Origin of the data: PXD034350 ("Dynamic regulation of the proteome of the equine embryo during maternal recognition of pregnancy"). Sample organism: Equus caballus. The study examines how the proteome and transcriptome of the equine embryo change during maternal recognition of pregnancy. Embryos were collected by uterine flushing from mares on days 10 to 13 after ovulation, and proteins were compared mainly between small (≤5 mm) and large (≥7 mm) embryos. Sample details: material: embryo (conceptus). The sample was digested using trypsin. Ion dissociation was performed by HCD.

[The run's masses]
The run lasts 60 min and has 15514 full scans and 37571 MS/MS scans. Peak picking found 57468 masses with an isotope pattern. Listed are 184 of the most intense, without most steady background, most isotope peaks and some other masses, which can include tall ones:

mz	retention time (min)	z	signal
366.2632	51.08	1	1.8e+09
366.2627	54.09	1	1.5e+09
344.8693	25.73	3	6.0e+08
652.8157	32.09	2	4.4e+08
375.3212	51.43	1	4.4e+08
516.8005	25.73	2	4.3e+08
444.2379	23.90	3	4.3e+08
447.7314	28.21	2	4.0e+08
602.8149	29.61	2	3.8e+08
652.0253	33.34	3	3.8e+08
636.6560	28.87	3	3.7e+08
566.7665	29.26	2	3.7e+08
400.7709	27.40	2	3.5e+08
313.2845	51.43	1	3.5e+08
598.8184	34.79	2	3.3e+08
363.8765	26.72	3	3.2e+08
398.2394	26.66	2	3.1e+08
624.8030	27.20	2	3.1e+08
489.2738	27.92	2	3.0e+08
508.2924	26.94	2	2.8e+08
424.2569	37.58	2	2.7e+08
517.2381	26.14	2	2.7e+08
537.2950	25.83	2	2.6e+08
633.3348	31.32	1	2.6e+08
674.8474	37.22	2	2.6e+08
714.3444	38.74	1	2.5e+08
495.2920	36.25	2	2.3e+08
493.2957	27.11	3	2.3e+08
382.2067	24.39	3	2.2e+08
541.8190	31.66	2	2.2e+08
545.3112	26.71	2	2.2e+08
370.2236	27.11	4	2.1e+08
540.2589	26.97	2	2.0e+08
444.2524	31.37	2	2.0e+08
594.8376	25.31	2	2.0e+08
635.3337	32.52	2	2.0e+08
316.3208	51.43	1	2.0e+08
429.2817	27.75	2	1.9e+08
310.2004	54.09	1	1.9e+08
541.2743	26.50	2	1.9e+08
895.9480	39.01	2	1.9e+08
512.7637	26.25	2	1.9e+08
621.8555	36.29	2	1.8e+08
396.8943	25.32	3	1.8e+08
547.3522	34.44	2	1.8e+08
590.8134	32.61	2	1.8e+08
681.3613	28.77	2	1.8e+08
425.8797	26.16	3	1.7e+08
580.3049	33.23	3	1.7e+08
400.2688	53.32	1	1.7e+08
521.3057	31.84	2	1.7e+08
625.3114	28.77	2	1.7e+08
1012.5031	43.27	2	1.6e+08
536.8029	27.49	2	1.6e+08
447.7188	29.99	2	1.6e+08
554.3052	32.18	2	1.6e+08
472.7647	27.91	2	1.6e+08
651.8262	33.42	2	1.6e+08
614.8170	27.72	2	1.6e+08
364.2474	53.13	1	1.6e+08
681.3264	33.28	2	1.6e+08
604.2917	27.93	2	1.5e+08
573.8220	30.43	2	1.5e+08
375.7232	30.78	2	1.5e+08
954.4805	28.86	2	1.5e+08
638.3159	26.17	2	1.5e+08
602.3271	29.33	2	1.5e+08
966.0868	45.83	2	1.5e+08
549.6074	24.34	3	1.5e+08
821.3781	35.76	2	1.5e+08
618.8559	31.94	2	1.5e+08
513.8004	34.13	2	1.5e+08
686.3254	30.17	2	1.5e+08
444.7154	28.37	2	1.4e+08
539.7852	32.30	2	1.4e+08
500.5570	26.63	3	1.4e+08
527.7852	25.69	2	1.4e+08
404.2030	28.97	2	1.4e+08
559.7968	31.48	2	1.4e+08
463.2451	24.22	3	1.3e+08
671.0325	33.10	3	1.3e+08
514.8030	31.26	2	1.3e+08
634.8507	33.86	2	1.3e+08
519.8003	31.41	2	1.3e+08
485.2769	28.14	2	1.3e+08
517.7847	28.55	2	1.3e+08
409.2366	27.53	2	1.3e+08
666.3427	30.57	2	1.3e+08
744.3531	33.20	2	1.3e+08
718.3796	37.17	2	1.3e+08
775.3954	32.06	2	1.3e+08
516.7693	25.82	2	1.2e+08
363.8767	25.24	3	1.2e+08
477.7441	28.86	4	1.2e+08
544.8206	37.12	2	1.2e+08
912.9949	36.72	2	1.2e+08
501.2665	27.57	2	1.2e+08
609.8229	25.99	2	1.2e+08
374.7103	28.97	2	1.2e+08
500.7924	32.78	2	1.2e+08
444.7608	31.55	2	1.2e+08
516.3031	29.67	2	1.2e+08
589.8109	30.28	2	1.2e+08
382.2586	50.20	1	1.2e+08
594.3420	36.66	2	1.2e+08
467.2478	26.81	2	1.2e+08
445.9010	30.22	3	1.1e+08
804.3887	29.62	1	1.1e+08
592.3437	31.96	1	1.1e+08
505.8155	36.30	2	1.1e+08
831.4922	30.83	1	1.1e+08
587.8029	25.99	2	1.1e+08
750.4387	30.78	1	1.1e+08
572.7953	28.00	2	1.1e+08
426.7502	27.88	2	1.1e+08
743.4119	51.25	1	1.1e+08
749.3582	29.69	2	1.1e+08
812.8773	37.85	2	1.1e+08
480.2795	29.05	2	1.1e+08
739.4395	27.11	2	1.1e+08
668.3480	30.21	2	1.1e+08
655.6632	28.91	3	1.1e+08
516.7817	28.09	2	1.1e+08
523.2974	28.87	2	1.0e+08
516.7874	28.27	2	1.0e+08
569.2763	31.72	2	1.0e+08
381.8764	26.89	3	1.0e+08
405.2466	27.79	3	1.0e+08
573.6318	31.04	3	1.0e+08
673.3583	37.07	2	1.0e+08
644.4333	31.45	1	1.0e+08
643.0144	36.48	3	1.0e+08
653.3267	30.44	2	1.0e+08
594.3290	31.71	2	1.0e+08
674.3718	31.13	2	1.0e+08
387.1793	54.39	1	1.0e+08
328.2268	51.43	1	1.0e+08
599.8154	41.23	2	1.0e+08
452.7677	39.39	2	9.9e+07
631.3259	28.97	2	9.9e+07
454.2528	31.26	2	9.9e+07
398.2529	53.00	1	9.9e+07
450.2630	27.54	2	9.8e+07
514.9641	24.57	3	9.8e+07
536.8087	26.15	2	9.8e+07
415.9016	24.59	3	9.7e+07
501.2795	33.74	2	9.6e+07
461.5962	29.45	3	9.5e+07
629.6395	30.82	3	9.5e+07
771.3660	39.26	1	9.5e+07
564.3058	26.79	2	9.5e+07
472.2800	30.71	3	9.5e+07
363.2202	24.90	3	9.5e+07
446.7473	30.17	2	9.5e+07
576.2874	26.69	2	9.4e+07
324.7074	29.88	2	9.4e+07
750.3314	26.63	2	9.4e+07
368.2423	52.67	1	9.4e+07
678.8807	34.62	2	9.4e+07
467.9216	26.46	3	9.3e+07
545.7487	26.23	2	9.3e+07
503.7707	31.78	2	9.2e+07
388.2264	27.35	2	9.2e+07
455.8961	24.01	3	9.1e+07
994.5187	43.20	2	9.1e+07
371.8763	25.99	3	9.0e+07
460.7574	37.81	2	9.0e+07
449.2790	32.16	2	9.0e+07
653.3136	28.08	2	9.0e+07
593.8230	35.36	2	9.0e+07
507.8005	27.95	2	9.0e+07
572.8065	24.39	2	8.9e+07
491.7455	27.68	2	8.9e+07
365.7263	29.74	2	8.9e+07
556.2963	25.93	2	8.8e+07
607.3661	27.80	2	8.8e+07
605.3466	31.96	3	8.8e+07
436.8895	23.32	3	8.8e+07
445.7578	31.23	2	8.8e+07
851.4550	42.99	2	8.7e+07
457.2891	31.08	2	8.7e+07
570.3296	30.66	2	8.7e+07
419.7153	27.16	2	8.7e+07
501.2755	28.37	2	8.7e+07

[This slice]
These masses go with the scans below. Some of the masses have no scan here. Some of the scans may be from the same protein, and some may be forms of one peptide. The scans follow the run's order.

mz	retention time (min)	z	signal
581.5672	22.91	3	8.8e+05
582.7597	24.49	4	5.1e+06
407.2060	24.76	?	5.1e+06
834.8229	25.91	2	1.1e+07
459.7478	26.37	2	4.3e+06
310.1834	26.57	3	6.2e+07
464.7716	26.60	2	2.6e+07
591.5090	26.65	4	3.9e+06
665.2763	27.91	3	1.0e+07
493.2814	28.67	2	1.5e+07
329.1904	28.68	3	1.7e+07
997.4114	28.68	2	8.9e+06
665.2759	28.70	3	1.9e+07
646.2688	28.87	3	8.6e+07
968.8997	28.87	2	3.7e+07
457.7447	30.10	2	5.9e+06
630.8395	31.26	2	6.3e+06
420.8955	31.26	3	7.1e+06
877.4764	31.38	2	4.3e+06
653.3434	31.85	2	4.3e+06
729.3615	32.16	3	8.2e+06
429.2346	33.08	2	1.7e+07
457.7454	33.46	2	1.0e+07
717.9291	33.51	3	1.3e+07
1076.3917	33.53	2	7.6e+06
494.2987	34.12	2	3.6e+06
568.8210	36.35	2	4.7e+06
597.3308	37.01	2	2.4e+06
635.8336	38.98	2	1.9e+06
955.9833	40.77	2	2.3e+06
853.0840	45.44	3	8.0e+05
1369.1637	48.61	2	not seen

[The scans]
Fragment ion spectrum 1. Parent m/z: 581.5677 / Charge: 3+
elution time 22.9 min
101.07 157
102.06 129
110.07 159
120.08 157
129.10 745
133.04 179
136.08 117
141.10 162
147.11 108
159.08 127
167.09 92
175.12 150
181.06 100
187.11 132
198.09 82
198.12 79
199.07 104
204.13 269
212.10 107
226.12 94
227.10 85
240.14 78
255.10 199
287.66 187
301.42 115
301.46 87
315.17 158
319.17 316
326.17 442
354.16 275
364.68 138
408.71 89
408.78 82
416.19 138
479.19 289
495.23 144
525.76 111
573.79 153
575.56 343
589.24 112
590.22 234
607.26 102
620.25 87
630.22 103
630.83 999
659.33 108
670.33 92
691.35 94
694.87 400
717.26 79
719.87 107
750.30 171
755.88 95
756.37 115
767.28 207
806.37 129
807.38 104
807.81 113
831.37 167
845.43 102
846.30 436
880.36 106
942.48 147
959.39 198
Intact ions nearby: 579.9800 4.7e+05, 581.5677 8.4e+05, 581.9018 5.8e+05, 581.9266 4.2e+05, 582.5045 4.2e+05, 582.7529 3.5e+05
Leading candidate: QDSC[+57.0215]RSELC[+57.0215]QC[+57.0215]D[+57.0215]K [low]; alternatively QDSC[+57.0215]RSELC[+57.0215]QC[+57.0215]DK[+57.0215] [very low]
These differ only in where the modification sits.
Source protein: Phospholipase A2 (PLA2G2A, A0A9L0RFD9), if the peptide is right
Peak annotations, taking the likeliest candidate:
mz,ion
147.11,y1+
479.19,y3+
607.26,y4+
767.28,y5+
880.36,y6+
750.30,y11++
807.81,y12++
129.10,y1-H2O+
589.24,y4-H2O+
590.22,y4-NH3+
630.22,b5-NH3+
717.26,b6-NH3+
846.30,b7-NH3+
959.39,b8-NH3+
101.07,a1+
575.56,prec-H2O+++
102.06,immonium E
133.04,immonium C(cam)

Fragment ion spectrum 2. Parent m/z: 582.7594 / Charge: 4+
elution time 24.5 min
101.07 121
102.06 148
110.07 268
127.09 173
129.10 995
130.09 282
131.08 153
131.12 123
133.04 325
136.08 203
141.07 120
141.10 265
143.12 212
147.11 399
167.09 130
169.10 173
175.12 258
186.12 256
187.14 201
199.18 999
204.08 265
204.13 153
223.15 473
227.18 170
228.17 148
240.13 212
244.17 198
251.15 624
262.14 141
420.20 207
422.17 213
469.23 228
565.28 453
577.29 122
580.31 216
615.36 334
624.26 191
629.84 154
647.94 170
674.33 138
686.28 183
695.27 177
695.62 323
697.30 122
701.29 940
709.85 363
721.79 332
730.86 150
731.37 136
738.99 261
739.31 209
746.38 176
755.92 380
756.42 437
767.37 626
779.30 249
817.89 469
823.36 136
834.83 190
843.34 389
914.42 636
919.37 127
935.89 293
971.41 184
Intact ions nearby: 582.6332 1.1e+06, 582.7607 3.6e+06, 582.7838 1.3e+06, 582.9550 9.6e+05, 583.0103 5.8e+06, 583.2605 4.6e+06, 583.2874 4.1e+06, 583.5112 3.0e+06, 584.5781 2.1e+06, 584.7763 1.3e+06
Leading candidate: IIC[+57.0215]AK[+57.0215]QDSC[+57.0215]RSELC[+57.0215]QC[+57.0215]DK [fairly high]
Source protein: Phospholipase A2 (PLA2G2A, A0A9L0RFD9)
Peak annotations:
mz,ion
147.11,y1+
262.14,y2+
422.17,y3+
721.79,y11++
779.30,y12++
843.34,y13++
935.89,y14++
624.26,y14+++
971.41,y15++
647.94,y15+++
701.29,y16+++
738.99,y17+++
227.18,b2+
129.10,y1-H2O+
130.09,y1-NH3+
834.83,y13-NH3++
199.18,a2+
101.07,immonium Q
102.06,immonium E
133.04,immonium C(cam)

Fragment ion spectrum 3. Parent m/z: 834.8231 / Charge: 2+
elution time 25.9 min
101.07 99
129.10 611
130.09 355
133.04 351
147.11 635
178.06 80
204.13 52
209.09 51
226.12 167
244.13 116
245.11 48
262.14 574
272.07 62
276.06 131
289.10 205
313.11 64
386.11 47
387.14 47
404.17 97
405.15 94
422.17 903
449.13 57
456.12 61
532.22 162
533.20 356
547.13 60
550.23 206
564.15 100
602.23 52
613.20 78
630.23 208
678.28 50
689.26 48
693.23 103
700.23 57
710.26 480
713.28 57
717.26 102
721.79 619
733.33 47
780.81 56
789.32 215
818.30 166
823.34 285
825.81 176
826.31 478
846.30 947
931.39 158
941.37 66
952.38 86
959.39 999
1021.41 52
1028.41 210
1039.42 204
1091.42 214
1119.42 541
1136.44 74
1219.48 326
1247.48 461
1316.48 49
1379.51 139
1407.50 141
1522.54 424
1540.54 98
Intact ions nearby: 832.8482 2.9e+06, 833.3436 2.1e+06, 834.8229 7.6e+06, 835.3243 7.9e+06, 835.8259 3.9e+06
Against scan 2, the neutral mass is about 659.38 Da lighter. Shared peaks include scan 2's y1+, y2+, y3+ and y11++.
Leading candidate: [-17.0265]-QDSC[+57.0215]RSELC[+57.0215]QC[+57.0215]DK [high]
Source protein: Phospholipase A2 (PLA2G2A, A0A9L0RFD9)
Peak annotations:
mz,ion
147.11,y1+
262.14,y2+
422.17,y3+
550.23,y4+
710.26,y5+
823.34,y6+
952.38,y7+
1039.42,y8+
678.28,y10++
721.79,y11++
630.23,b5+
717.26,b6+
846.30,b7+
959.39,b8+
1119.42,b9+
1247.48,b10+
1407.50,b11+
1522.54,b12+
129.10,y1-H2O+
130.09,y1-NH3+
244.13,y2-H2O+
245.11,y2-NH3+
405.15,y3-NH3+
532.22,y4-H2O+
533.20,y4-NH3+
693.23,y5-NH3+
1021.41,y8-H2O+
713.28,y11-NH3++
456.12,b4-H2O+
613.20,b5-NH3+
700.23,b6-NH3+
941.37,b8-H2O+
689.26,a6+
931.39,a8+
1091.42,a9+
1219.48,a10+
1379.51,a11+
825.81,prec-H2O++
826.31,prec-NH3++
276.06,C[+57.0215]D internal
289.10,C[+57.0215]Q internal
404.17,SC[+57.0215]R internal
449.13,C[+57.0215]QC[+57.0215] internal
564.15,C[+57.0215]QC[+57.0215]D internal
101.07,immonium Q
133.04,immonium C(cam)

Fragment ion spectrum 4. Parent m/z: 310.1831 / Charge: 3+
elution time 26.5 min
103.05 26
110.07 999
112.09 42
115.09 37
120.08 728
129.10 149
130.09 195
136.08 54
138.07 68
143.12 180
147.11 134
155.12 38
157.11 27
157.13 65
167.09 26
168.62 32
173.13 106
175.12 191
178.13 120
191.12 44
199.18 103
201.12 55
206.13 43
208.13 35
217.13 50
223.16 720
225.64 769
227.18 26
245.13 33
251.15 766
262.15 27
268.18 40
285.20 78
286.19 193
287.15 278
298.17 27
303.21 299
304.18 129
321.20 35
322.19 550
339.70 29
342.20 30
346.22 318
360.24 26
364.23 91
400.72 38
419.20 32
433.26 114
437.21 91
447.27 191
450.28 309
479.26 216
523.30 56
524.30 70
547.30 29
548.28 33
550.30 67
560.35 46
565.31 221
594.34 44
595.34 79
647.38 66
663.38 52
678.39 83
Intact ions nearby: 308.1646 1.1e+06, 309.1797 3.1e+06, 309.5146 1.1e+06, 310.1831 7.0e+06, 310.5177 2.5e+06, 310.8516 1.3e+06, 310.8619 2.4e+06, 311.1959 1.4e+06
Leading candidate: HLLDFRK [high]
Source protein: Phospholipase A2 (PLA2G2A, A0A9L0RFD9)
Peak annotations:
mz,ion
147.11,y1+
303.21,y2+
450.28,y3+
225.64,y3++
565.31,y4+
678.39,y5+
339.70,y5++
251.15,b2+
364.23,b3+
479.26,b4+
129.10,y1-H2O+
130.09,y1-NH3+
285.20,y2-H2O+
286.19,y2-NH3+
433.26,y3-NH3+
217.13,y3-NH3++
547.30,y4-H2O+
548.28,y4-NH3+
346.22,b3-H2O+
223.16,a2+
304.18,prec-H2O+++
199.18,LL-CO internal
227.18,LL internal
342.20,LLD internal
419.20,DFR internal
110.07,immonium H
112.09,immonium R-NH3
120.08,immonium F

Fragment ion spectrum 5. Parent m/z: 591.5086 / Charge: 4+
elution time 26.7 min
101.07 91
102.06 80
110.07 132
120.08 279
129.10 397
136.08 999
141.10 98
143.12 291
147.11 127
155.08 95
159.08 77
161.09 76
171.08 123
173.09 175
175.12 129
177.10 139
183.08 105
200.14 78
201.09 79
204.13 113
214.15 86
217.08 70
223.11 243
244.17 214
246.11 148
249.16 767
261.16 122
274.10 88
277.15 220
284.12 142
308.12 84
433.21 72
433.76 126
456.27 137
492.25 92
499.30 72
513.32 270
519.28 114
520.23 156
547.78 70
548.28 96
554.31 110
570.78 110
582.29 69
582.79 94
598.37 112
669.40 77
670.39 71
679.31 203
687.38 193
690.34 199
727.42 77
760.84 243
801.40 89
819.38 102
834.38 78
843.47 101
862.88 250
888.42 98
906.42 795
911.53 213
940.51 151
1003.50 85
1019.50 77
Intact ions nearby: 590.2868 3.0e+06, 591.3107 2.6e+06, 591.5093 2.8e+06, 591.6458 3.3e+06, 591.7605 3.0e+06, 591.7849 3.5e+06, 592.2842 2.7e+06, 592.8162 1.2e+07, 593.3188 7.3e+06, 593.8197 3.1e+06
Leading candidate: EATSSYGFYGC[+57.0215]HC[+57.0215]GVGGK[+57.0215]GSPK [medium]
Source protein: Phospholipase A2 (PLA2G2A, A0A9L0RFD9), if the peptide is right
Peak annotations:
mz,ion
147.11,y1+
244.17,y2+
687.38,y7+
843.47,y9+
1003.50,y10+
570.78,y11++
679.31,y13++
760.84,y14++
862.88,y16++
201.09,b2+
129.10,y1-H2O+
183.08,b2-H2O+
284.12,b3-H2O+
102.06,a1+
173.09,a2+
308.12,SYG internal
110.07,immonium H
120.08,immonium F
136.08,immonium Y

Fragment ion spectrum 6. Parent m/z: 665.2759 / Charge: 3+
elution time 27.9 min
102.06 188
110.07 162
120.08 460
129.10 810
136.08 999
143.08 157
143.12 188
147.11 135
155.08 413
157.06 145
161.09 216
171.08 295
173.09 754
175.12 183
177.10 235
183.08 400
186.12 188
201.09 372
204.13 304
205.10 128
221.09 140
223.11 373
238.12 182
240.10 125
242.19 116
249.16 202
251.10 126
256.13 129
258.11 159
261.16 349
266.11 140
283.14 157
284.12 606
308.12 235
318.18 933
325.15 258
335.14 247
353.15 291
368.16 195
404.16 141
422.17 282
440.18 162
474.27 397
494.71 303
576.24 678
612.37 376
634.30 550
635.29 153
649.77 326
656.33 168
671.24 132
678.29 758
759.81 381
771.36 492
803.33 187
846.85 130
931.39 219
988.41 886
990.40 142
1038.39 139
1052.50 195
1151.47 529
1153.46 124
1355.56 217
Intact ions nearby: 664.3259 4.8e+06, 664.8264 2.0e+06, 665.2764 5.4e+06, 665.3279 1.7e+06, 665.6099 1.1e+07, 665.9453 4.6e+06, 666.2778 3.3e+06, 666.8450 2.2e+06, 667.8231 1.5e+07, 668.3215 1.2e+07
Leading candidate: no confident match

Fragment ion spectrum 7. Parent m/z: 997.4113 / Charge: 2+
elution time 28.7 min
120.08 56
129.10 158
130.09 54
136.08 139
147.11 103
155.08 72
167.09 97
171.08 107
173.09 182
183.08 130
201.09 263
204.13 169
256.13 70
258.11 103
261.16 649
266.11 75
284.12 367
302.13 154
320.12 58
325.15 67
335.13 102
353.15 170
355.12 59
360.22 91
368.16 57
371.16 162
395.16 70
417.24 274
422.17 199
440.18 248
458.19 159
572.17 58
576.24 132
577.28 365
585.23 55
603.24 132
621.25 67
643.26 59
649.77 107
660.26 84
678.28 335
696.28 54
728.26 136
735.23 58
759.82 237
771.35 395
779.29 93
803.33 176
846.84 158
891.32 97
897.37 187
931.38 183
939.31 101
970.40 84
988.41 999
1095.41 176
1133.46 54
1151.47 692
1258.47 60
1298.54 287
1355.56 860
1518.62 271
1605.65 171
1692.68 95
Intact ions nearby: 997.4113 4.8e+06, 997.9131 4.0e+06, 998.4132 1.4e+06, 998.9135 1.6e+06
Leading candidate: EATSSYGFYGC[+57.0215]H[+57.0215]C[+57.0215]GVGGK [fairly high]
Source protein: Phospholipase A2 (PLA2G2A, A0A9L0RFD9)
Peak annotations:
mz,ion
147.11,y1+
204.13,y2+
261.16,y3+
360.22,y4+
417.24,y5+
577.28,y6+
771.35,y7+
931.38,y8+
988.41,y9+
1151.47,y10+
576.24,y10++
1298.54,y11+
649.77,y11++
1355.56,y12+
678.28,y12++
1518.62,y13+
759.82,y13++
1605.65,y14+
803.33,y14++
1692.68,y15+
846.84,y15++
897.37,y16++
201.09,b2+
302.13,b3+
696.28,b7+
129.10,y1-H2O+
130.09,y1-NH3+
183.08,b2-H2O+
284.12,b3-H2O+
371.16,b4-H2O+
458.19,b5-H2O+
621.25,b6-H2O+
173.09,a2+
355.12,C[+57.0215]H[+57.0215] internal
368.16,YGF internal
395.16,SSYG internal
572.17,GC[+57.0215]H[+57.0215]C[+57.0215] internal
120.08,immonium F
136.08,immonium Y

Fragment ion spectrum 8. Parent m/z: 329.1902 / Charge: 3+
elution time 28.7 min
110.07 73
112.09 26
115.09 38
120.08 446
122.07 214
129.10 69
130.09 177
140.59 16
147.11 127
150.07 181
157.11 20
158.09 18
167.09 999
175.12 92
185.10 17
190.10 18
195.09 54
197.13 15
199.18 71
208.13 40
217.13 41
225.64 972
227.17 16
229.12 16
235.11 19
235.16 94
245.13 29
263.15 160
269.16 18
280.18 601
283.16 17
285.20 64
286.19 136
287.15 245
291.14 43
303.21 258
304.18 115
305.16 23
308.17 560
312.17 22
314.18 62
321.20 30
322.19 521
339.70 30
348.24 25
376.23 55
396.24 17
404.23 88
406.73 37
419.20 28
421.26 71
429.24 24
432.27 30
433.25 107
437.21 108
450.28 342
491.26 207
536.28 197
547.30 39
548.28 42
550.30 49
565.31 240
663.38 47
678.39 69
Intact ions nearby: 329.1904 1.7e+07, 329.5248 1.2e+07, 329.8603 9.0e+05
Relative to scan 4, this peptide measures about 57.02 Da heavier. Recurring here: that scan's y1+, y2+, y3+, y3++, y4+, y5+ and y5++. Moved by the same mass: scan 4's b2+ to 308.17 (b3+ here), b3+ to 421.26 (b4+ here), b4+ to 536.28 (b5+ here).
Leading candidate: GHLLDFRK [high]
Source protein: Phospholipase A2 (PLA2G2A, A0A9L0RFD9)
Peak annotations:
mz,ion
147.11,y1+
303.21,y2+
450.28,y3+
225.64,y3++
565.31,y4+
283.16,y4++
678.39,y5+
339.70,y5++
396.24,y6++
195.09,b2+
308.17,b3+
421.26,b4+
536.28,b5+
129.10,y1-H2O+
130.09,y1-NH3+
285.20,y2-H2O+
286.19,y2-NH3+
432.27,y3-H2O+
433.25,y3-NH3+
217.13,y3-NH3++
547.30,y4-H2O+
548.28,y4-NH3+
167.09,a2+
280.18,a3+
199.18,LL-CO internal
227.17,LL internal
229.12,LD internal
304.18,FR internal
419.20,DFR internal
110.07,immonium H
112.09,immonium R-NH3
120.08,immonium F

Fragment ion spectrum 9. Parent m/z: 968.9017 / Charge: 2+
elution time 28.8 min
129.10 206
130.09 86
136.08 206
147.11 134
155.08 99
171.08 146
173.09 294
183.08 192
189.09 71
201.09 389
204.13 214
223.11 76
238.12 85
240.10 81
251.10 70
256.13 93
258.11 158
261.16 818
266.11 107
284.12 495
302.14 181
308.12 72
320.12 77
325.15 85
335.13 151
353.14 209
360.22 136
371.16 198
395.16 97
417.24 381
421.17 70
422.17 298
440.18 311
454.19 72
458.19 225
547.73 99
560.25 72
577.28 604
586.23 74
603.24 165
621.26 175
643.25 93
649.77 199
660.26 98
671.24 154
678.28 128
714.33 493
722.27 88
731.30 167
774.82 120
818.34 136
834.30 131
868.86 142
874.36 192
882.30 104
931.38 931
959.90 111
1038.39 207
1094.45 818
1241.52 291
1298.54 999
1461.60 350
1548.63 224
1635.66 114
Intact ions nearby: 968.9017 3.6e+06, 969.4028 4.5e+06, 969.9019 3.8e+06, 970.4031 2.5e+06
Against scan 7, the neutral mass is about 57.02 Da lighter. Recurring here: scan 7's b2+, b3+, y1+, y2+, y3+, y4+, y5+ and y6+. Shifted by that mass, divided by the ion's charge: scan 7's y7+ to 714.33, y8+ to 874.36, y9+ to 931.38, y10+ to 1094.45, y10++ to 547.73.
Leading candidate: EATSSYGFYGC[+57.0215]HC[+57.0215]GVGGK [high]
Source protein: Phospholipase A2 (PLA2G2A, A0A9L0RFD9)
Peak annotations:
mz,ion
147.11,y1+
204.13,y2+
261.16,y3+
360.22,y4+
417.24,y5+
577.28,y6+
714.33,y7+
874.36,y8+
931.38,y9+
1094.45,y10+
547.73,y10++
1241.52,y11+
621.26,y11++
1298.54,y12+
649.77,y12++
1461.60,y13+
731.30,y13++
1548.63,y14+
774.82,y14++
1635.66,y15+
818.34,y15++
868.86,y16++
201.09,b2+
302.14,b3+
129.10,y1-H2O+
130.09,y1-NH3+
560.25,y6-NH3+
183.08,b2-H2O+
284.12,b3-H2O+
371.16,b4-H2O+
458.19,b5-H2O+
173.09,a2+
959.90,prec-H2O++
171.08,TS-H2O internal
189.09,TS internal
223.11,SY-CO internal
251.10,SY internal
308.12,SYG internal
395.16,SSYG internal
454.19,HC[+57.0215]GV internal
136.08,immonium Y

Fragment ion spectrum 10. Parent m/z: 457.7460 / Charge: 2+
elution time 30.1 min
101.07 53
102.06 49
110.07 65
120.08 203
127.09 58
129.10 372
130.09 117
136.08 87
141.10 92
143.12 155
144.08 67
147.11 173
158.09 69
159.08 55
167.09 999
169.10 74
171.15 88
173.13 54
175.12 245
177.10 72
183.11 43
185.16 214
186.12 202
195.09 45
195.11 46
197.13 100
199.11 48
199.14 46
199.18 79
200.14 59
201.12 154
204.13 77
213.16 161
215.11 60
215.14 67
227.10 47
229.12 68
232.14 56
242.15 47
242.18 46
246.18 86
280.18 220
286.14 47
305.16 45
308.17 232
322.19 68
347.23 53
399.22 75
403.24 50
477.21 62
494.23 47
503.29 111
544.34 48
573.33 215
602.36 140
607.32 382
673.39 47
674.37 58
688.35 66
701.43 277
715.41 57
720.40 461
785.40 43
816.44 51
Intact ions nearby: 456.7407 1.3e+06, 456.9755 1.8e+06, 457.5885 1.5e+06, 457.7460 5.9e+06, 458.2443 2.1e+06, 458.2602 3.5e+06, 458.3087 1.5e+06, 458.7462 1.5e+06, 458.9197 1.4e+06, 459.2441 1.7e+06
Relative to scan 8, this peptide measures about 71.07 Da lighter. Shared peaks include scan 8's b2+ and b3+. Moved by the same mass: scan 8's y4+ to 494.23 (y3+ here), y5+ to 607.32 (y4+ here).
Leading candidate: GHLLD[+57.0215]FR [fairly high]
Source protein: Phospholipase A2 (PLA2G2A, A0A9L0RFD9)
Peak annotations:
mz,ion
175.12,y1+
322.19,y2+
494.23,y3+
607.32,y4+
720.40,y5+
195.09,b2+
308.17,b3+
158.09,y1-NH3+
305.16,y2-NH3+
477.21,y3-NH3+
403.24,b4-H2O+
167.09,a2+
280.18,a3+
286.14,LD[+57.0215] internal
399.22,LLD[+57.0215] internal
110.07,immonium H
120.08,immonium F

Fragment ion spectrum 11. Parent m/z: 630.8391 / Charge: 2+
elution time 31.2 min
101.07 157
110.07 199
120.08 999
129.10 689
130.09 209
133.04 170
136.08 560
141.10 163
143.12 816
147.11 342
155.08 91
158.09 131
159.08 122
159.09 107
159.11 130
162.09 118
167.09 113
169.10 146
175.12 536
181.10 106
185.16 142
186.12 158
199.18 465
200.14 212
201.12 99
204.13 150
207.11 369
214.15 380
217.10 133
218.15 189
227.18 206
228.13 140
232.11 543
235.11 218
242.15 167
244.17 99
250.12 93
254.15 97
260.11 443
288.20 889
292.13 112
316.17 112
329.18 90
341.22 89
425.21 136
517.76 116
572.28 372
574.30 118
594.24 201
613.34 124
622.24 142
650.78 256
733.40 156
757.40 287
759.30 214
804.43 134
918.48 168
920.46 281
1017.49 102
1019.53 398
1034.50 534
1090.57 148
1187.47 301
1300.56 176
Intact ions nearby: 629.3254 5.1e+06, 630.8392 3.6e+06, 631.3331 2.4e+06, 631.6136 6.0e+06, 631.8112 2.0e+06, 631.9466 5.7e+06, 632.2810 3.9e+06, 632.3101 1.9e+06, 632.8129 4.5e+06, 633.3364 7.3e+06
Leading candidate: LLNYK[+57.0215]FSYR [fairly high]
Source protein: Phospholipase A2 (PLA2G2A, A0A9L0RFD9)
Peak annotations:
mz,ion
175.12,y1+
425.21,y3+
572.28,y4+
757.40,y5+
920.46,y6+
1034.50,y7+
517.76,y7++
574.30,y8++
227.18,b2+
341.22,b3+
158.09,y1-NH3+
1017.49,y7-NH3+
199.18,a2+
120.08,immonium F
136.08,immonium Y

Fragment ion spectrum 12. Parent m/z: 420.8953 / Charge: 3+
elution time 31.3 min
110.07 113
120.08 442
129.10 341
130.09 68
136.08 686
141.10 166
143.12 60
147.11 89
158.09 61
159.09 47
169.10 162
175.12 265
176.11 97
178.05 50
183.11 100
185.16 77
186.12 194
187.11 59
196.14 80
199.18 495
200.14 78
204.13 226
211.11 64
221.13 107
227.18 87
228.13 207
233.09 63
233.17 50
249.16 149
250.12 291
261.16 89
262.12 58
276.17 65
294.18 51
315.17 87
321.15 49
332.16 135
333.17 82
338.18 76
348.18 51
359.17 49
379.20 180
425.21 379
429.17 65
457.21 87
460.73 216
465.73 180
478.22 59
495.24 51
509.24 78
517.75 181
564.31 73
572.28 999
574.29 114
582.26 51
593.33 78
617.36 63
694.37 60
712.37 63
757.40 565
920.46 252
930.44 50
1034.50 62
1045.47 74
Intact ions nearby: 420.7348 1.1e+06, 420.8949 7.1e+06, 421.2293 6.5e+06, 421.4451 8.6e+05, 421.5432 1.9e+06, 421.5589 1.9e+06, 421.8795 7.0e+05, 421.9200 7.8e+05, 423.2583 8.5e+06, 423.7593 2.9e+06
Same neutral mass as scan 11, in a different charge state and at about the same time. Recurring here: that scan's y1+, y3+, y4+, y5+, y6+, y7+, y7++ and y8++.
Leading candidate: LLNYK[+57.0215]FSYR [fairly high]
Source protein: Phospholipase A2 (PLA2G2A, A0A9L0RFD9)
Peak annotations:
mz,ion
175.12,y1+
338.18,y2+
425.21,y3+
572.28,y4+
757.40,y5+
379.20,y5++
920.46,y6+
460.73,y6++
1034.50,y7+
517.75,y7++
574.29,y8++
227.18,b2+
158.09,y1-NH3+
321.15,y2-NH3+
509.24,y7-NH3++
199.18,a2+
200.14,LN-CO internal
228.13,LN internal
120.08,immonium F
136.08,immonium Y

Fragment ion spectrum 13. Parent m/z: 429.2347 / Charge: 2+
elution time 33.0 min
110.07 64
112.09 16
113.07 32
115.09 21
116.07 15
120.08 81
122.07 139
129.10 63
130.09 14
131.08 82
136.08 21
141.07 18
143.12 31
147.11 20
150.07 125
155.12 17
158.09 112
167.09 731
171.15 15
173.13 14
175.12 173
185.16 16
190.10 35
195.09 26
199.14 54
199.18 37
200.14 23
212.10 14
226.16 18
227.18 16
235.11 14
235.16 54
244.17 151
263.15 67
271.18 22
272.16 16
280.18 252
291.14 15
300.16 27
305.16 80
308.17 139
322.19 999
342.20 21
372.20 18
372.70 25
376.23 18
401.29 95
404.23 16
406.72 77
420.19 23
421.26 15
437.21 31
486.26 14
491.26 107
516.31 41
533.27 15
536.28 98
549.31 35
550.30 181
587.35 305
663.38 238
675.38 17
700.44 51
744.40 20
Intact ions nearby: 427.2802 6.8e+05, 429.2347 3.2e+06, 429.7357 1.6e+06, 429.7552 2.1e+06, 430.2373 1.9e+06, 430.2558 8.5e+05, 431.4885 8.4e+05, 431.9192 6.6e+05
Relative to scan 10, this peptide measures about 57.02 Da lighter. Shared peaks include scan 10's b2+, b3+, y1+ and y2+. Shifted by that mass: scan 10's y3+ to 437.21, y4+ to 550.30, y5+ to 663.38.
Leading candidate: GHLLDFR [high]
Source protein: Phospholipase A2 (PLA2G2A, A0A9L0RFD9)
Peak annotations:
mz,ion
175.12,y1+
322.19,y2+
437.21,y3+
550.30,y4+
663.38,y5+
195.09,b2+
308.17,b3+
421.26,b4+
536.28,b5+
158.09,y1-NH3+
305.16,y2-NH3+
420.19,y3-NH3+
533.27,y4-NH3+
167.09,a2+
280.18,a3+
199.18,LL-CO internal
227.18,LL internal
342.20,LLD internal
110.07,immonium H
112.09,immonium R-NH3
120.08,immonium F

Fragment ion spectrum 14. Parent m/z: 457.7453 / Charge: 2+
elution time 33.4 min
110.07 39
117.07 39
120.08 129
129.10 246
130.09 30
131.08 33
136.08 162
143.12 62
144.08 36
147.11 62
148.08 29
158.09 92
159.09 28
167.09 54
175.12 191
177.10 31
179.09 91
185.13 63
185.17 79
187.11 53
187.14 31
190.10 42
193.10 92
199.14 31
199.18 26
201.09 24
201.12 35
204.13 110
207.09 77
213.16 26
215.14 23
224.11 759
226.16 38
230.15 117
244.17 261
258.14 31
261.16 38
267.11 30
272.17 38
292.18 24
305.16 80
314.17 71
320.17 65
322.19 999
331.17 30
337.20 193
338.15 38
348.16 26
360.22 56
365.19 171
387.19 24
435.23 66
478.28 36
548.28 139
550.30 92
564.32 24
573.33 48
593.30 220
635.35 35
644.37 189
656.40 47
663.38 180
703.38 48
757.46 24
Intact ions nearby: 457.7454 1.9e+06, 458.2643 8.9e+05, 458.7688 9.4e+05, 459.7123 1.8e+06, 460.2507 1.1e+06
Relative to scan 13, the neutral mass is about 57.02 Da heavier. The peaks in common include scan 13's y1+, y2+, y4+ and y5+. Moved by the same mass: that scan's b3+ to 365.19, b4+ to 478.28, b5+ to 593.30.
Leading candidate: [+57.0215]-GHLLDFR [low]
Source protein: Phospholipase A2 (PLA2G2A, A0A9L0RFD9), if the peptide is right
Peak annotations:
mz,ion
175.12,y1+
322.19,y2+
550.30,y4+
663.38,y5+
365.19,b3+
478.28,b4+
593.30,b5+
158.09,y1-NH3+
305.16,y2-NH3+
224.11,a2+
337.20,a3+
110.07,immonium H
120.08,immonium F

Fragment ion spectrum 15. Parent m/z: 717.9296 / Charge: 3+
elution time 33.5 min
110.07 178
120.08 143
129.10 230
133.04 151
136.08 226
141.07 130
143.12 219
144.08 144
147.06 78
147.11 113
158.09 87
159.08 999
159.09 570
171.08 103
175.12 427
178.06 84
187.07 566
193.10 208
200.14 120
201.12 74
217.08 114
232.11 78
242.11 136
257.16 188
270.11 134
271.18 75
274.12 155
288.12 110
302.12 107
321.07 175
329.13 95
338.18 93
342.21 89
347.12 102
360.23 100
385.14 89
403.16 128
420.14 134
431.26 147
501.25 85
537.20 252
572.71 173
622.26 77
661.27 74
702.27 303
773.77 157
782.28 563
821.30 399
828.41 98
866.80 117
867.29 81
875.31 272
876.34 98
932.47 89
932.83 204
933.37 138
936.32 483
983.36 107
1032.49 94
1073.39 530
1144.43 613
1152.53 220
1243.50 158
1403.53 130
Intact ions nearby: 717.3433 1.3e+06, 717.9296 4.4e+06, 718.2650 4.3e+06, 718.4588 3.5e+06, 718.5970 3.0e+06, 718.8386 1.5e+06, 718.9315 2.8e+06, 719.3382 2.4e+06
Leading candidate: DATDWC[+57.0215]C[+57.0215]VAHDC[+57.0215]C[+57.0215]YYR [high]
Source protein: Phospholipase A2 (PLA2G2A, A0A9L0RFD9)
Peak annotations:
mz,ion
175.12,y1+
338.18,y2+
501.25,y3+
661.27,y4+
821.30,y5+
936.32,y6+
1073.39,y7+
537.20,y7++
1144.43,y8+
572.71,y8++
1243.50,y9+
622.26,y9++
1403.53,y10+
702.27,y10++
782.28,y11++
875.31,y12++
932.83,y13++
983.36,y14++
187.07,b2+
288.12,b3+
158.09,y1-NH3+
773.77,y11-NH3++
866.80,y12-NH3++
270.11,b3-H2O+
385.14,b4-H2O+
159.08,a2+
217.08,TD internal
274.12,DW-CO internal
302.12,DW internal
321.07,C[+57.0215]C[+57.0215] internal
347.12,WC[+57.0215] internal
403.16,TDW internal
420.14,C[+57.0215]C[+57.0215]V internal
110.07,immonium H
133.04,immonium C(cam)
136.08,immonium Y
159.09,immonium W

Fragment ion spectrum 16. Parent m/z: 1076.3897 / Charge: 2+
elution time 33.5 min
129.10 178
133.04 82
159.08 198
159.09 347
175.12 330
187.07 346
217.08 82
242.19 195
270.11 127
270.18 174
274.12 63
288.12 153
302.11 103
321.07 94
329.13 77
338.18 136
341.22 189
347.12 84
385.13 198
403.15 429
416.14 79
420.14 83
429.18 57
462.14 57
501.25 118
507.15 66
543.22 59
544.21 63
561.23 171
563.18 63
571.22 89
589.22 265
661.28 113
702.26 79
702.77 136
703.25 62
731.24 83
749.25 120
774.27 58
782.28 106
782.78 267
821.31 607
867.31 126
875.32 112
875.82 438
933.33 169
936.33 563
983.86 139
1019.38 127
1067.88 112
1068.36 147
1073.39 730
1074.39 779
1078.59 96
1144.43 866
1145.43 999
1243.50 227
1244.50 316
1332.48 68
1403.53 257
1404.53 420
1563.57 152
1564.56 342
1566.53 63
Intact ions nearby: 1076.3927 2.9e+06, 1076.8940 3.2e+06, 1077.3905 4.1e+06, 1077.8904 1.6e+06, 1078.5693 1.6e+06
The same neutral mass as scan 15, at another charge and at about the same time. Recurring here: that scan's y6+, y7+, y8+, y9+, y10+, y10++, y11++ and y12++.
Leading candidate: DATDWC[+57.0215]C[+57.0215]VAHDC[+57.0215]C[+57.0215]YYR [high]
Source protein: Phospholipase A2 (PLA2G2A, A0A9L0RFD9)
Peak annotations:
mz,ion
175.12,y1+
338.18,y2+
501.25,y3+
661.28,y4+
821.31,y5+
936.33,y6+
1073.39,y7+
1144.43,y8+
1243.50,y9+
1403.53,y10+
702.26,y10++
1563.57,y11+
782.28,y11++
875.32,y12++
187.07,b2+
288.12,b3+
403.15,b4+
589.22,b5+
749.25,b6+
270.11,b3-H2O+
385.13,b4-H2O+
571.22,b5-H2O+
731.24,b6-H2O+
159.08,a2+
561.23,a5+
1067.88,prec-NH3++
217.08,TD internal
274.12,DW-CO internal
302.11,DW internal
321.07,C[+57.0215]C[+57.0215] internal
347.12,WC[+57.0215] internal
420.14,C[+57.0215]C[+57.0215]V internal
462.14,DWC[+57.0215] internal
507.15,WC[+57.0215]C[+57.0215] internal
133.04,immonium C(cam)
159.09,immonium W
1074.39,y7+ 13C
1145.43,y8+ 13C
1244.50,y9+ 13C
1404.53,y10+ 13C

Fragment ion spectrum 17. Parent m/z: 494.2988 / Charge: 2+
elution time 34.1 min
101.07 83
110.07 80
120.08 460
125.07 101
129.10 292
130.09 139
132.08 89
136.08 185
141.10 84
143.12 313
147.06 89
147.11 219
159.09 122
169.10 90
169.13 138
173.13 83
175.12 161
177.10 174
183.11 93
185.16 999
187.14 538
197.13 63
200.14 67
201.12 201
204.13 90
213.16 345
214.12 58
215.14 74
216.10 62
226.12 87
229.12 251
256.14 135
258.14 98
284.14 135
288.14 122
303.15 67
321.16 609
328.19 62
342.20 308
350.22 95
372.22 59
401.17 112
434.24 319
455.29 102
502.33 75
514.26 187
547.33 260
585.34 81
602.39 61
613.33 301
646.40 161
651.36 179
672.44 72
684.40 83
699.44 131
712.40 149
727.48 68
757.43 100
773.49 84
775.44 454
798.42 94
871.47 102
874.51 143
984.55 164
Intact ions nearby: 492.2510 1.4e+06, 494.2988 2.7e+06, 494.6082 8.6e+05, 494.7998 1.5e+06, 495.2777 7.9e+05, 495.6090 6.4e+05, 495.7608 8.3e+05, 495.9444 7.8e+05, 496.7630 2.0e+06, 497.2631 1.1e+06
Leading candidate: VNTGLLTLR picked at isotope +1 [low]; alternatively VN[+0.9840]TGLLTLR [very low]; alternatively LVHTYVKK [very low]
Source protein: Neurolysin, mitochondrial (NLN, A0A3Q2HBV2), if the peptide is right
Peak annotations, taking the likeliest candidate:
mz,ion
175.12,y1+
502.33,y4+
672.44,y6+
773.49,y7+
214.12,b2+
372.22,y3-NH3+

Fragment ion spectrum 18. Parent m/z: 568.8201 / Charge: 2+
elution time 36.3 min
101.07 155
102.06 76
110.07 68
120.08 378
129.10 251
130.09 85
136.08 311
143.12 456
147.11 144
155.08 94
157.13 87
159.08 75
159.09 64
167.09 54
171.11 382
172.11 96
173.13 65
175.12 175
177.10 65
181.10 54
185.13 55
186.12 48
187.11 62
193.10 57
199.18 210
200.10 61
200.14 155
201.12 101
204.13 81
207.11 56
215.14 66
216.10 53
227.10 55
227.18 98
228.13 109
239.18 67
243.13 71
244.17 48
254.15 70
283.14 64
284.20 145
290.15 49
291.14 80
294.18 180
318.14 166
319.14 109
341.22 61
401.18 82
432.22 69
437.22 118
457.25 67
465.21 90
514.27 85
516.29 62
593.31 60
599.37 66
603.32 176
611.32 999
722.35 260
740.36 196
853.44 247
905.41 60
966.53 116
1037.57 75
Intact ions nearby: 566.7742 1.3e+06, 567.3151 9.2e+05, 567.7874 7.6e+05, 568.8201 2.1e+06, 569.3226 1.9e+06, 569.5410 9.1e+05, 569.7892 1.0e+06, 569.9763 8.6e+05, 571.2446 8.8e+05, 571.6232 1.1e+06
Leading candidate: VAIIEPGYFK [high]
Source protein: Retinol dehydrogenase 16 (LOC100061740, A0A9L0RZ54)
Peak annotations:
mz,ion
147.11,y1+
294.18,y2+
457.25,y3+
514.27,y4+
611.32,y5+
740.36,y6+
853.44,y7+
966.53,y8+
1037.57,y9+
171.11,b2+
284.20,b3+
129.10,y1-H2O+
130.09,y1-NH3+
722.35,y6-H2O+
143.12,a2+
155.08,PG internal
157.13,AI-CO internal
185.13,AI internal
199.18,II-CO internal
215.14,IE-CO internal
227.10,EP internal
227.18,II internal
243.13,IE internal
318.14,PGY internal
465.21,PGYF internal
102.06,immonium E
120.08,immonium F
136.08,immonium Y

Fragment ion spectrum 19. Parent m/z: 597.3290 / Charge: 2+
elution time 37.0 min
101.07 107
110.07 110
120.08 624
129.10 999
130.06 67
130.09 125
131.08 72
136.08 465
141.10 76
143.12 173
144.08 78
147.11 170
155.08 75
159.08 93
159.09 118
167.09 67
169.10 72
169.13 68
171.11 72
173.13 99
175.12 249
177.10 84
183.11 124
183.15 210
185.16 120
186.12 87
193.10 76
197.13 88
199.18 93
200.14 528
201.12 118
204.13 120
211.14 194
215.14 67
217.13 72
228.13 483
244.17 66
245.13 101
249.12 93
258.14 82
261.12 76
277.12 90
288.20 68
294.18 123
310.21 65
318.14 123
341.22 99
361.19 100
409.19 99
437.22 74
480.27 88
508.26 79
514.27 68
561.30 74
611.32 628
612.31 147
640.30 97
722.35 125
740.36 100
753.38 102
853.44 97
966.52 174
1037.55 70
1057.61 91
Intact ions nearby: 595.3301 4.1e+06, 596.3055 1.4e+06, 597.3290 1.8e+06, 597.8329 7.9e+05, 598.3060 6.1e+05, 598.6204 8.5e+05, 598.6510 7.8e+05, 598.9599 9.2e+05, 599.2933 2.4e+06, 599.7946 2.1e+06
Compared with scan 18, the neutral mass is about 57.02 Da heavier. Shared peaks include scan 18's y1+, y2+, y4+, y5+, y6+, y7+, y8+ and y9+. Shifted by that mass: that scan's b2+ to 228.13, b3+ to 341.22.
Leading candidate: [+57.0215]-VAIIEPGYFK [fairly high]
Source protein: Retinol dehydrogenase 16 (LOC100061740, A0A9L0RZ54)
Peak annotations:
mz,ion
147.11,y1+
294.18,y2+
514.27,y4+
611.32,y5+
740.36,y6+
853.44,y7+
966.52,y8+
1037.55,y9+
228.13,b2+
341.22,b3+
130.09,y1-NH3+
722.35,y6-H2O+
129.10,a1+
200.14,a2+
155.08,PG internal
318.14,PGY internal
120.08,immonium F
136.08,immonium Y

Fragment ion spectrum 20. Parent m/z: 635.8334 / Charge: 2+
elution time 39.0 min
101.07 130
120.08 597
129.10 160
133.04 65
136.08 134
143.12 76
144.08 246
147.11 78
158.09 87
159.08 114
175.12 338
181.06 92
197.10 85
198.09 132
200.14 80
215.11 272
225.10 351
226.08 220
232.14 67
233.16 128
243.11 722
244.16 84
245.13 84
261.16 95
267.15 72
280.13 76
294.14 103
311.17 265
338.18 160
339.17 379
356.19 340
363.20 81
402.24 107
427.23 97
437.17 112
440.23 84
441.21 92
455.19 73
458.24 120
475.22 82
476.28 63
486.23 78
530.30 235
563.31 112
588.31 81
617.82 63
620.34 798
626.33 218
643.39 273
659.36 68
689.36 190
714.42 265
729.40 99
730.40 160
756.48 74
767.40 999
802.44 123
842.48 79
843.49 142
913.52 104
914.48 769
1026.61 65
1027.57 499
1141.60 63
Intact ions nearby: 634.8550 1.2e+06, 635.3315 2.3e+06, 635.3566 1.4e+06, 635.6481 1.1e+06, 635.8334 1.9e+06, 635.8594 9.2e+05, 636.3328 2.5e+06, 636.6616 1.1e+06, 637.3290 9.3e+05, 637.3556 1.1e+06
Leading candidate: QNLFFGSLTSR picked at isotope +1 [high]
Source protein: Mitochondrial import inner membrane translocase subunit TIM50 (TIMM50, A0A9L0SUN6)
Peak annotations:
mz,ion
175.12,y1+
363.20,y3+
563.31,y5+
620.34,y6+
767.40,y7+
914.48,y8+
1141.60,y10+
243.11,b2+
356.19,b3+
158.09,y1-NH3+
245.13,y2-NH3+
225.10,b2-H2O+
226.08,b2-NH3+
338.18,b3-H2O+
339.17,b3-NH3+
486.23,b4-NH3+
101.07,a1+
215.11,a2+
626.33,prec-H2O++
233.16,LF-CO internal
261.16,LF internal
120.08,immonium F

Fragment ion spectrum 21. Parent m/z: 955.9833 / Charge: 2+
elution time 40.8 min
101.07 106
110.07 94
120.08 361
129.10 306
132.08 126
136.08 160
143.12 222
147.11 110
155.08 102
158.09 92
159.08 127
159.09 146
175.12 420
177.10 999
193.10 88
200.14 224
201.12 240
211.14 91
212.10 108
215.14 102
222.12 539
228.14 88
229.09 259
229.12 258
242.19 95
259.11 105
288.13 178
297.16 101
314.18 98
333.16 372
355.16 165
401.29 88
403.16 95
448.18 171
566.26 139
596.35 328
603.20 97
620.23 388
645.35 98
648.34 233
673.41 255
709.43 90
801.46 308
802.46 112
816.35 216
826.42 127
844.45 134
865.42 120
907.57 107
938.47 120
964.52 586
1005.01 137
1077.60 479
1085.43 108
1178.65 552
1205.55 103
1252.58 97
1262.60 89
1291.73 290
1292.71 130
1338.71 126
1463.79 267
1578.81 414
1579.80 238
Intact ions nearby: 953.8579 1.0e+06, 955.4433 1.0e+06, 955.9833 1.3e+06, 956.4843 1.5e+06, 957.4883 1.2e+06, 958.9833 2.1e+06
Leading candidate: [+57.0215]-FQDGDLTLYQSNAILR [medium]
Source protein: Glutathione S-transferase (LOC100053249, F6VSN2), if the peptide is right
Peak annotations:
mz,ion
175.12,y1+
401.29,y3+
673.41,y6+
801.46,y7+
964.52,y8+
1077.60,y9+
1178.65,y10+
1291.73,y11+
1463.79,y13+
1578.81,y14+
333.16,b2+
448.18,b3+
620.23,b5+
158.09,y1-NH3+
603.20,b5-NH3+
816.35,b7-H2O+
177.10,a1+
201.12,DL-CO internal
215.14,LT internal
229.12,DL internal
101.07,immonium Q
120.08,immonium F
136.08,immonium Y

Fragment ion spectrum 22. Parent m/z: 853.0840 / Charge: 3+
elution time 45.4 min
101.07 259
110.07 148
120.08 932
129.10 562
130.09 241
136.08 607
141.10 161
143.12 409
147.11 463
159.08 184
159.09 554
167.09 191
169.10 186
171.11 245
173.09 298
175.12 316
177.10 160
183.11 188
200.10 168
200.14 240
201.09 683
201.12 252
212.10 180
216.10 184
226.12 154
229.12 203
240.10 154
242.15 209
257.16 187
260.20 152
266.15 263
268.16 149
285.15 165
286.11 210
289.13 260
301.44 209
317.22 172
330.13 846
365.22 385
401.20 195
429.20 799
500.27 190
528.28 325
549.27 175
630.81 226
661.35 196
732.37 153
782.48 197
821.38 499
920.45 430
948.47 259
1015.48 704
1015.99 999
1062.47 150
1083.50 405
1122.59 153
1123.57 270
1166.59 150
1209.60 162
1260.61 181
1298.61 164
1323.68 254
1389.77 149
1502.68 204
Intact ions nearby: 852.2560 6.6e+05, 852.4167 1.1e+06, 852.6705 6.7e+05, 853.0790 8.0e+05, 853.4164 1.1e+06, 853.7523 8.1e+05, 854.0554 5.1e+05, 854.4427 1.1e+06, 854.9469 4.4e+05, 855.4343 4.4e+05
Leading candidate: AEEVVPPAVYGFSQYVC[+57.0215]DQTGLK [high]
Source protein: MICOS complex subunit MIC13 (MICOS13, F6R4Q2)
Peak annotations:
mz,ion
147.11,y1+
260.20,y2+
317.22,y3+
661.35,y6+
821.38,y7+
920.45,y8+
1083.50,y9+
1298.61,y11+
1502.68,y13+
1015.48,y18++
201.09,b2+
330.13,b3+
429.20,b4+
528.28,b5+
129.10,y1-H2O+
130.09,y1-NH3+
201.12,y4-NH3++
173.09,a2+
401.20,a4+
500.27,a5+
141.10,PA-CO internal
143.12,AV-CO internal
159.08,TG internal
169.10,PA internal
171.11,AV internal
216.10,SQ internal
229.12,EV internal
266.15,PPA internal
268.16,PAV internal
365.22,VPPA internal
101.07,immonium Q
120.08,immonium F
136.08,immonium Y
1015.99,y18++ 13C

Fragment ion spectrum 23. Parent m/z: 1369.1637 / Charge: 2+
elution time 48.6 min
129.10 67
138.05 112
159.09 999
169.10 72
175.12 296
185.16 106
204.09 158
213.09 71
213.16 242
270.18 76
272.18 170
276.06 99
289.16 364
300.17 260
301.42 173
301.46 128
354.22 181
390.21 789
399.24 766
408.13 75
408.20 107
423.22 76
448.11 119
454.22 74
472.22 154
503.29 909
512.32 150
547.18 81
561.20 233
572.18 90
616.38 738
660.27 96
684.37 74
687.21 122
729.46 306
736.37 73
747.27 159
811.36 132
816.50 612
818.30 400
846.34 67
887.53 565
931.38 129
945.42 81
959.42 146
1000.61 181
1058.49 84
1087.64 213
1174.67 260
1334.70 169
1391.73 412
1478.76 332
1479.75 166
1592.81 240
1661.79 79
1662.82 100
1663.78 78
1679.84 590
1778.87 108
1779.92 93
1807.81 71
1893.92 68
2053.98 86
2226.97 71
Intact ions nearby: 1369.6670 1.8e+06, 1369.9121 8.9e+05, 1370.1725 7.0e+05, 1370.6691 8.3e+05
Leading candidate: VLWLGDC[+57.0215]DVSNSGC[+57.0215]SSLASLLLTNR [medium]
Peak annotations:
mz,ion
175.12,y1+
289.16,y2+
390.21,y3+
503.29,y4+
616.38,y5+
729.46,y6+
816.50,y7+
887.53,y8+
1000.61,y9+
1087.64,y10+
1174.67,y11+
1334.70,y12+
1391.73,y13+
1478.76,y14+
1592.81,y15+
1679.84,y16+
1893.92,y18+
2053.98,y19+
213.16,b2+
399.24,b3+
512.32,b4+
684.37,b6+
959.42,b8+
1058.49,b9+
1662.82,y16-NH3+
185.16,a2+
272.18,LW-CO internal
276.06,DC[+57.0215] internal
300.17,LW internal
448.11,GDC[+57.0215]D internal
472.22,WLGD internal
159.09,immonium W

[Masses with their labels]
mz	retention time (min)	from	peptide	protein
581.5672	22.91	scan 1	QDSC[+57.0215]RSELC[+57.0215]QC[+57.0215]D[+57.0215]K (uncertain)	PLA2G2A, if the peptide is right
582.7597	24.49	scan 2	IIC[+57.0215]AK[+57.0215]QDSC[+57.0215]RSELC[+57.0215]QC[+57.0215]DK	PLA2G2A
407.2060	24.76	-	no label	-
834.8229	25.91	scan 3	[-17.0265]-QDSC[+57.0215]RSELC[+57.0215]QC[+57.0215]DK	PLA2G2A
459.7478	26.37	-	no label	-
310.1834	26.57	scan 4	HLLDFRK	PLA2G2A
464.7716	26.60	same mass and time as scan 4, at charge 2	HLLDFRK	PLA2G2A
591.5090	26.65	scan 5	EATSSYGFYGC[+57.0215]HC[+57.0215]GVGGK[+57.0215]GSPK (uncertain)	PLA2G2A, if the peptide is right
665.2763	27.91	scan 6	no label	-
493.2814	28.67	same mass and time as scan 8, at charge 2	GHLLDFRK	PLA2G2A
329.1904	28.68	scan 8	GHLLDFRK	PLA2G2A
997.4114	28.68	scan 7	EATSSYGFYGC[+57.0215]H[+57.0215]C[+57.0215]GVGGK	PLA2G2A
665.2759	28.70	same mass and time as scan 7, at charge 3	EATSSYGFYGC[+57.0215]H[+57.0215]C[+57.0215]GVGGK	PLA2G2A
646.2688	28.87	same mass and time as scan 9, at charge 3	EATSSYGFYGC[+57.0215]HC[+57.0215]GVGGK	PLA2G2A
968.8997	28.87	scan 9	EATSSYGFYGC[+57.0215]HC[+57.0215]GVGGK	PLA2G2A
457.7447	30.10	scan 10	GHLLD[+57.0215]FR	PLA2G2A
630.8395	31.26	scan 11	LLNYK[+57.0215]FSYR	PLA2G2A
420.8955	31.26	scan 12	LLNYK[+57.0215]FSYR	PLA2G2A
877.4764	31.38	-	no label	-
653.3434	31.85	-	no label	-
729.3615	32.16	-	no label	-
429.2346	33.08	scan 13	GHLLDFR	PLA2G2A
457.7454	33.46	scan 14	[+57.0215]-GHLLDFR (uncertain)	PLA2G2A, if the peptide is right
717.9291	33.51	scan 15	DATDWC[+57.0215]C[+57.0215]VAHDC[+57.0215]C[+57.0215]YYR	PLA2G2A
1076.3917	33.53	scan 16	DATDWC[+57.0215]C[+57.0215]VAHDC[+57.0215]C[+57.0215]YYR	PLA2G2A
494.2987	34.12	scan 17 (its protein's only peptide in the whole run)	VNTGLLTLR picked at isotope +1 (only a guess)	NLN, if the peptide is right (rests on one peptide)
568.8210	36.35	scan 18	VAIIEPGYFK	Retinol dehydrogenase 16 (A0A9L0RZ54)
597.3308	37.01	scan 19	[+57.0215]-VAIIEPGYFK	Retinol dehydrogenase 16 (A0A9L0RZ54)
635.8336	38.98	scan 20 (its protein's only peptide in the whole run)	QNLFFGSLTSR picked at isotope +1	TIMM50 (rests on one peptide)
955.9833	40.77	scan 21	[+57.0215]-FQDGDLTLYQSNAILR (uncertain)	Glutathione S-transferase (F6VSN2), if the peptide is right
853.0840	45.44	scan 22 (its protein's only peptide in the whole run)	AEEVVPPAVYGFSQYVC[+57.0215]DQTGLK	MICOS13 (rests on one peptide)
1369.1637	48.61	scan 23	VLWLGDC[+57.0215]DVSNSGC[+57.0215]SSLASLLLTNR (uncertain)	-

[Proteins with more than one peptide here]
- Scans 2, 3, 4, 7, 8, 9, 10, 11, 12, 13, 15 and 16: 8 peptides of Phospholipase A2 (PLA2G2A, A0A9L0RFD9). These scans cover residues 116-123, 132-149, 154-169, 179-187 and 191-208 of its 240 residues. Scans 1, 5 and 14 may belong here too.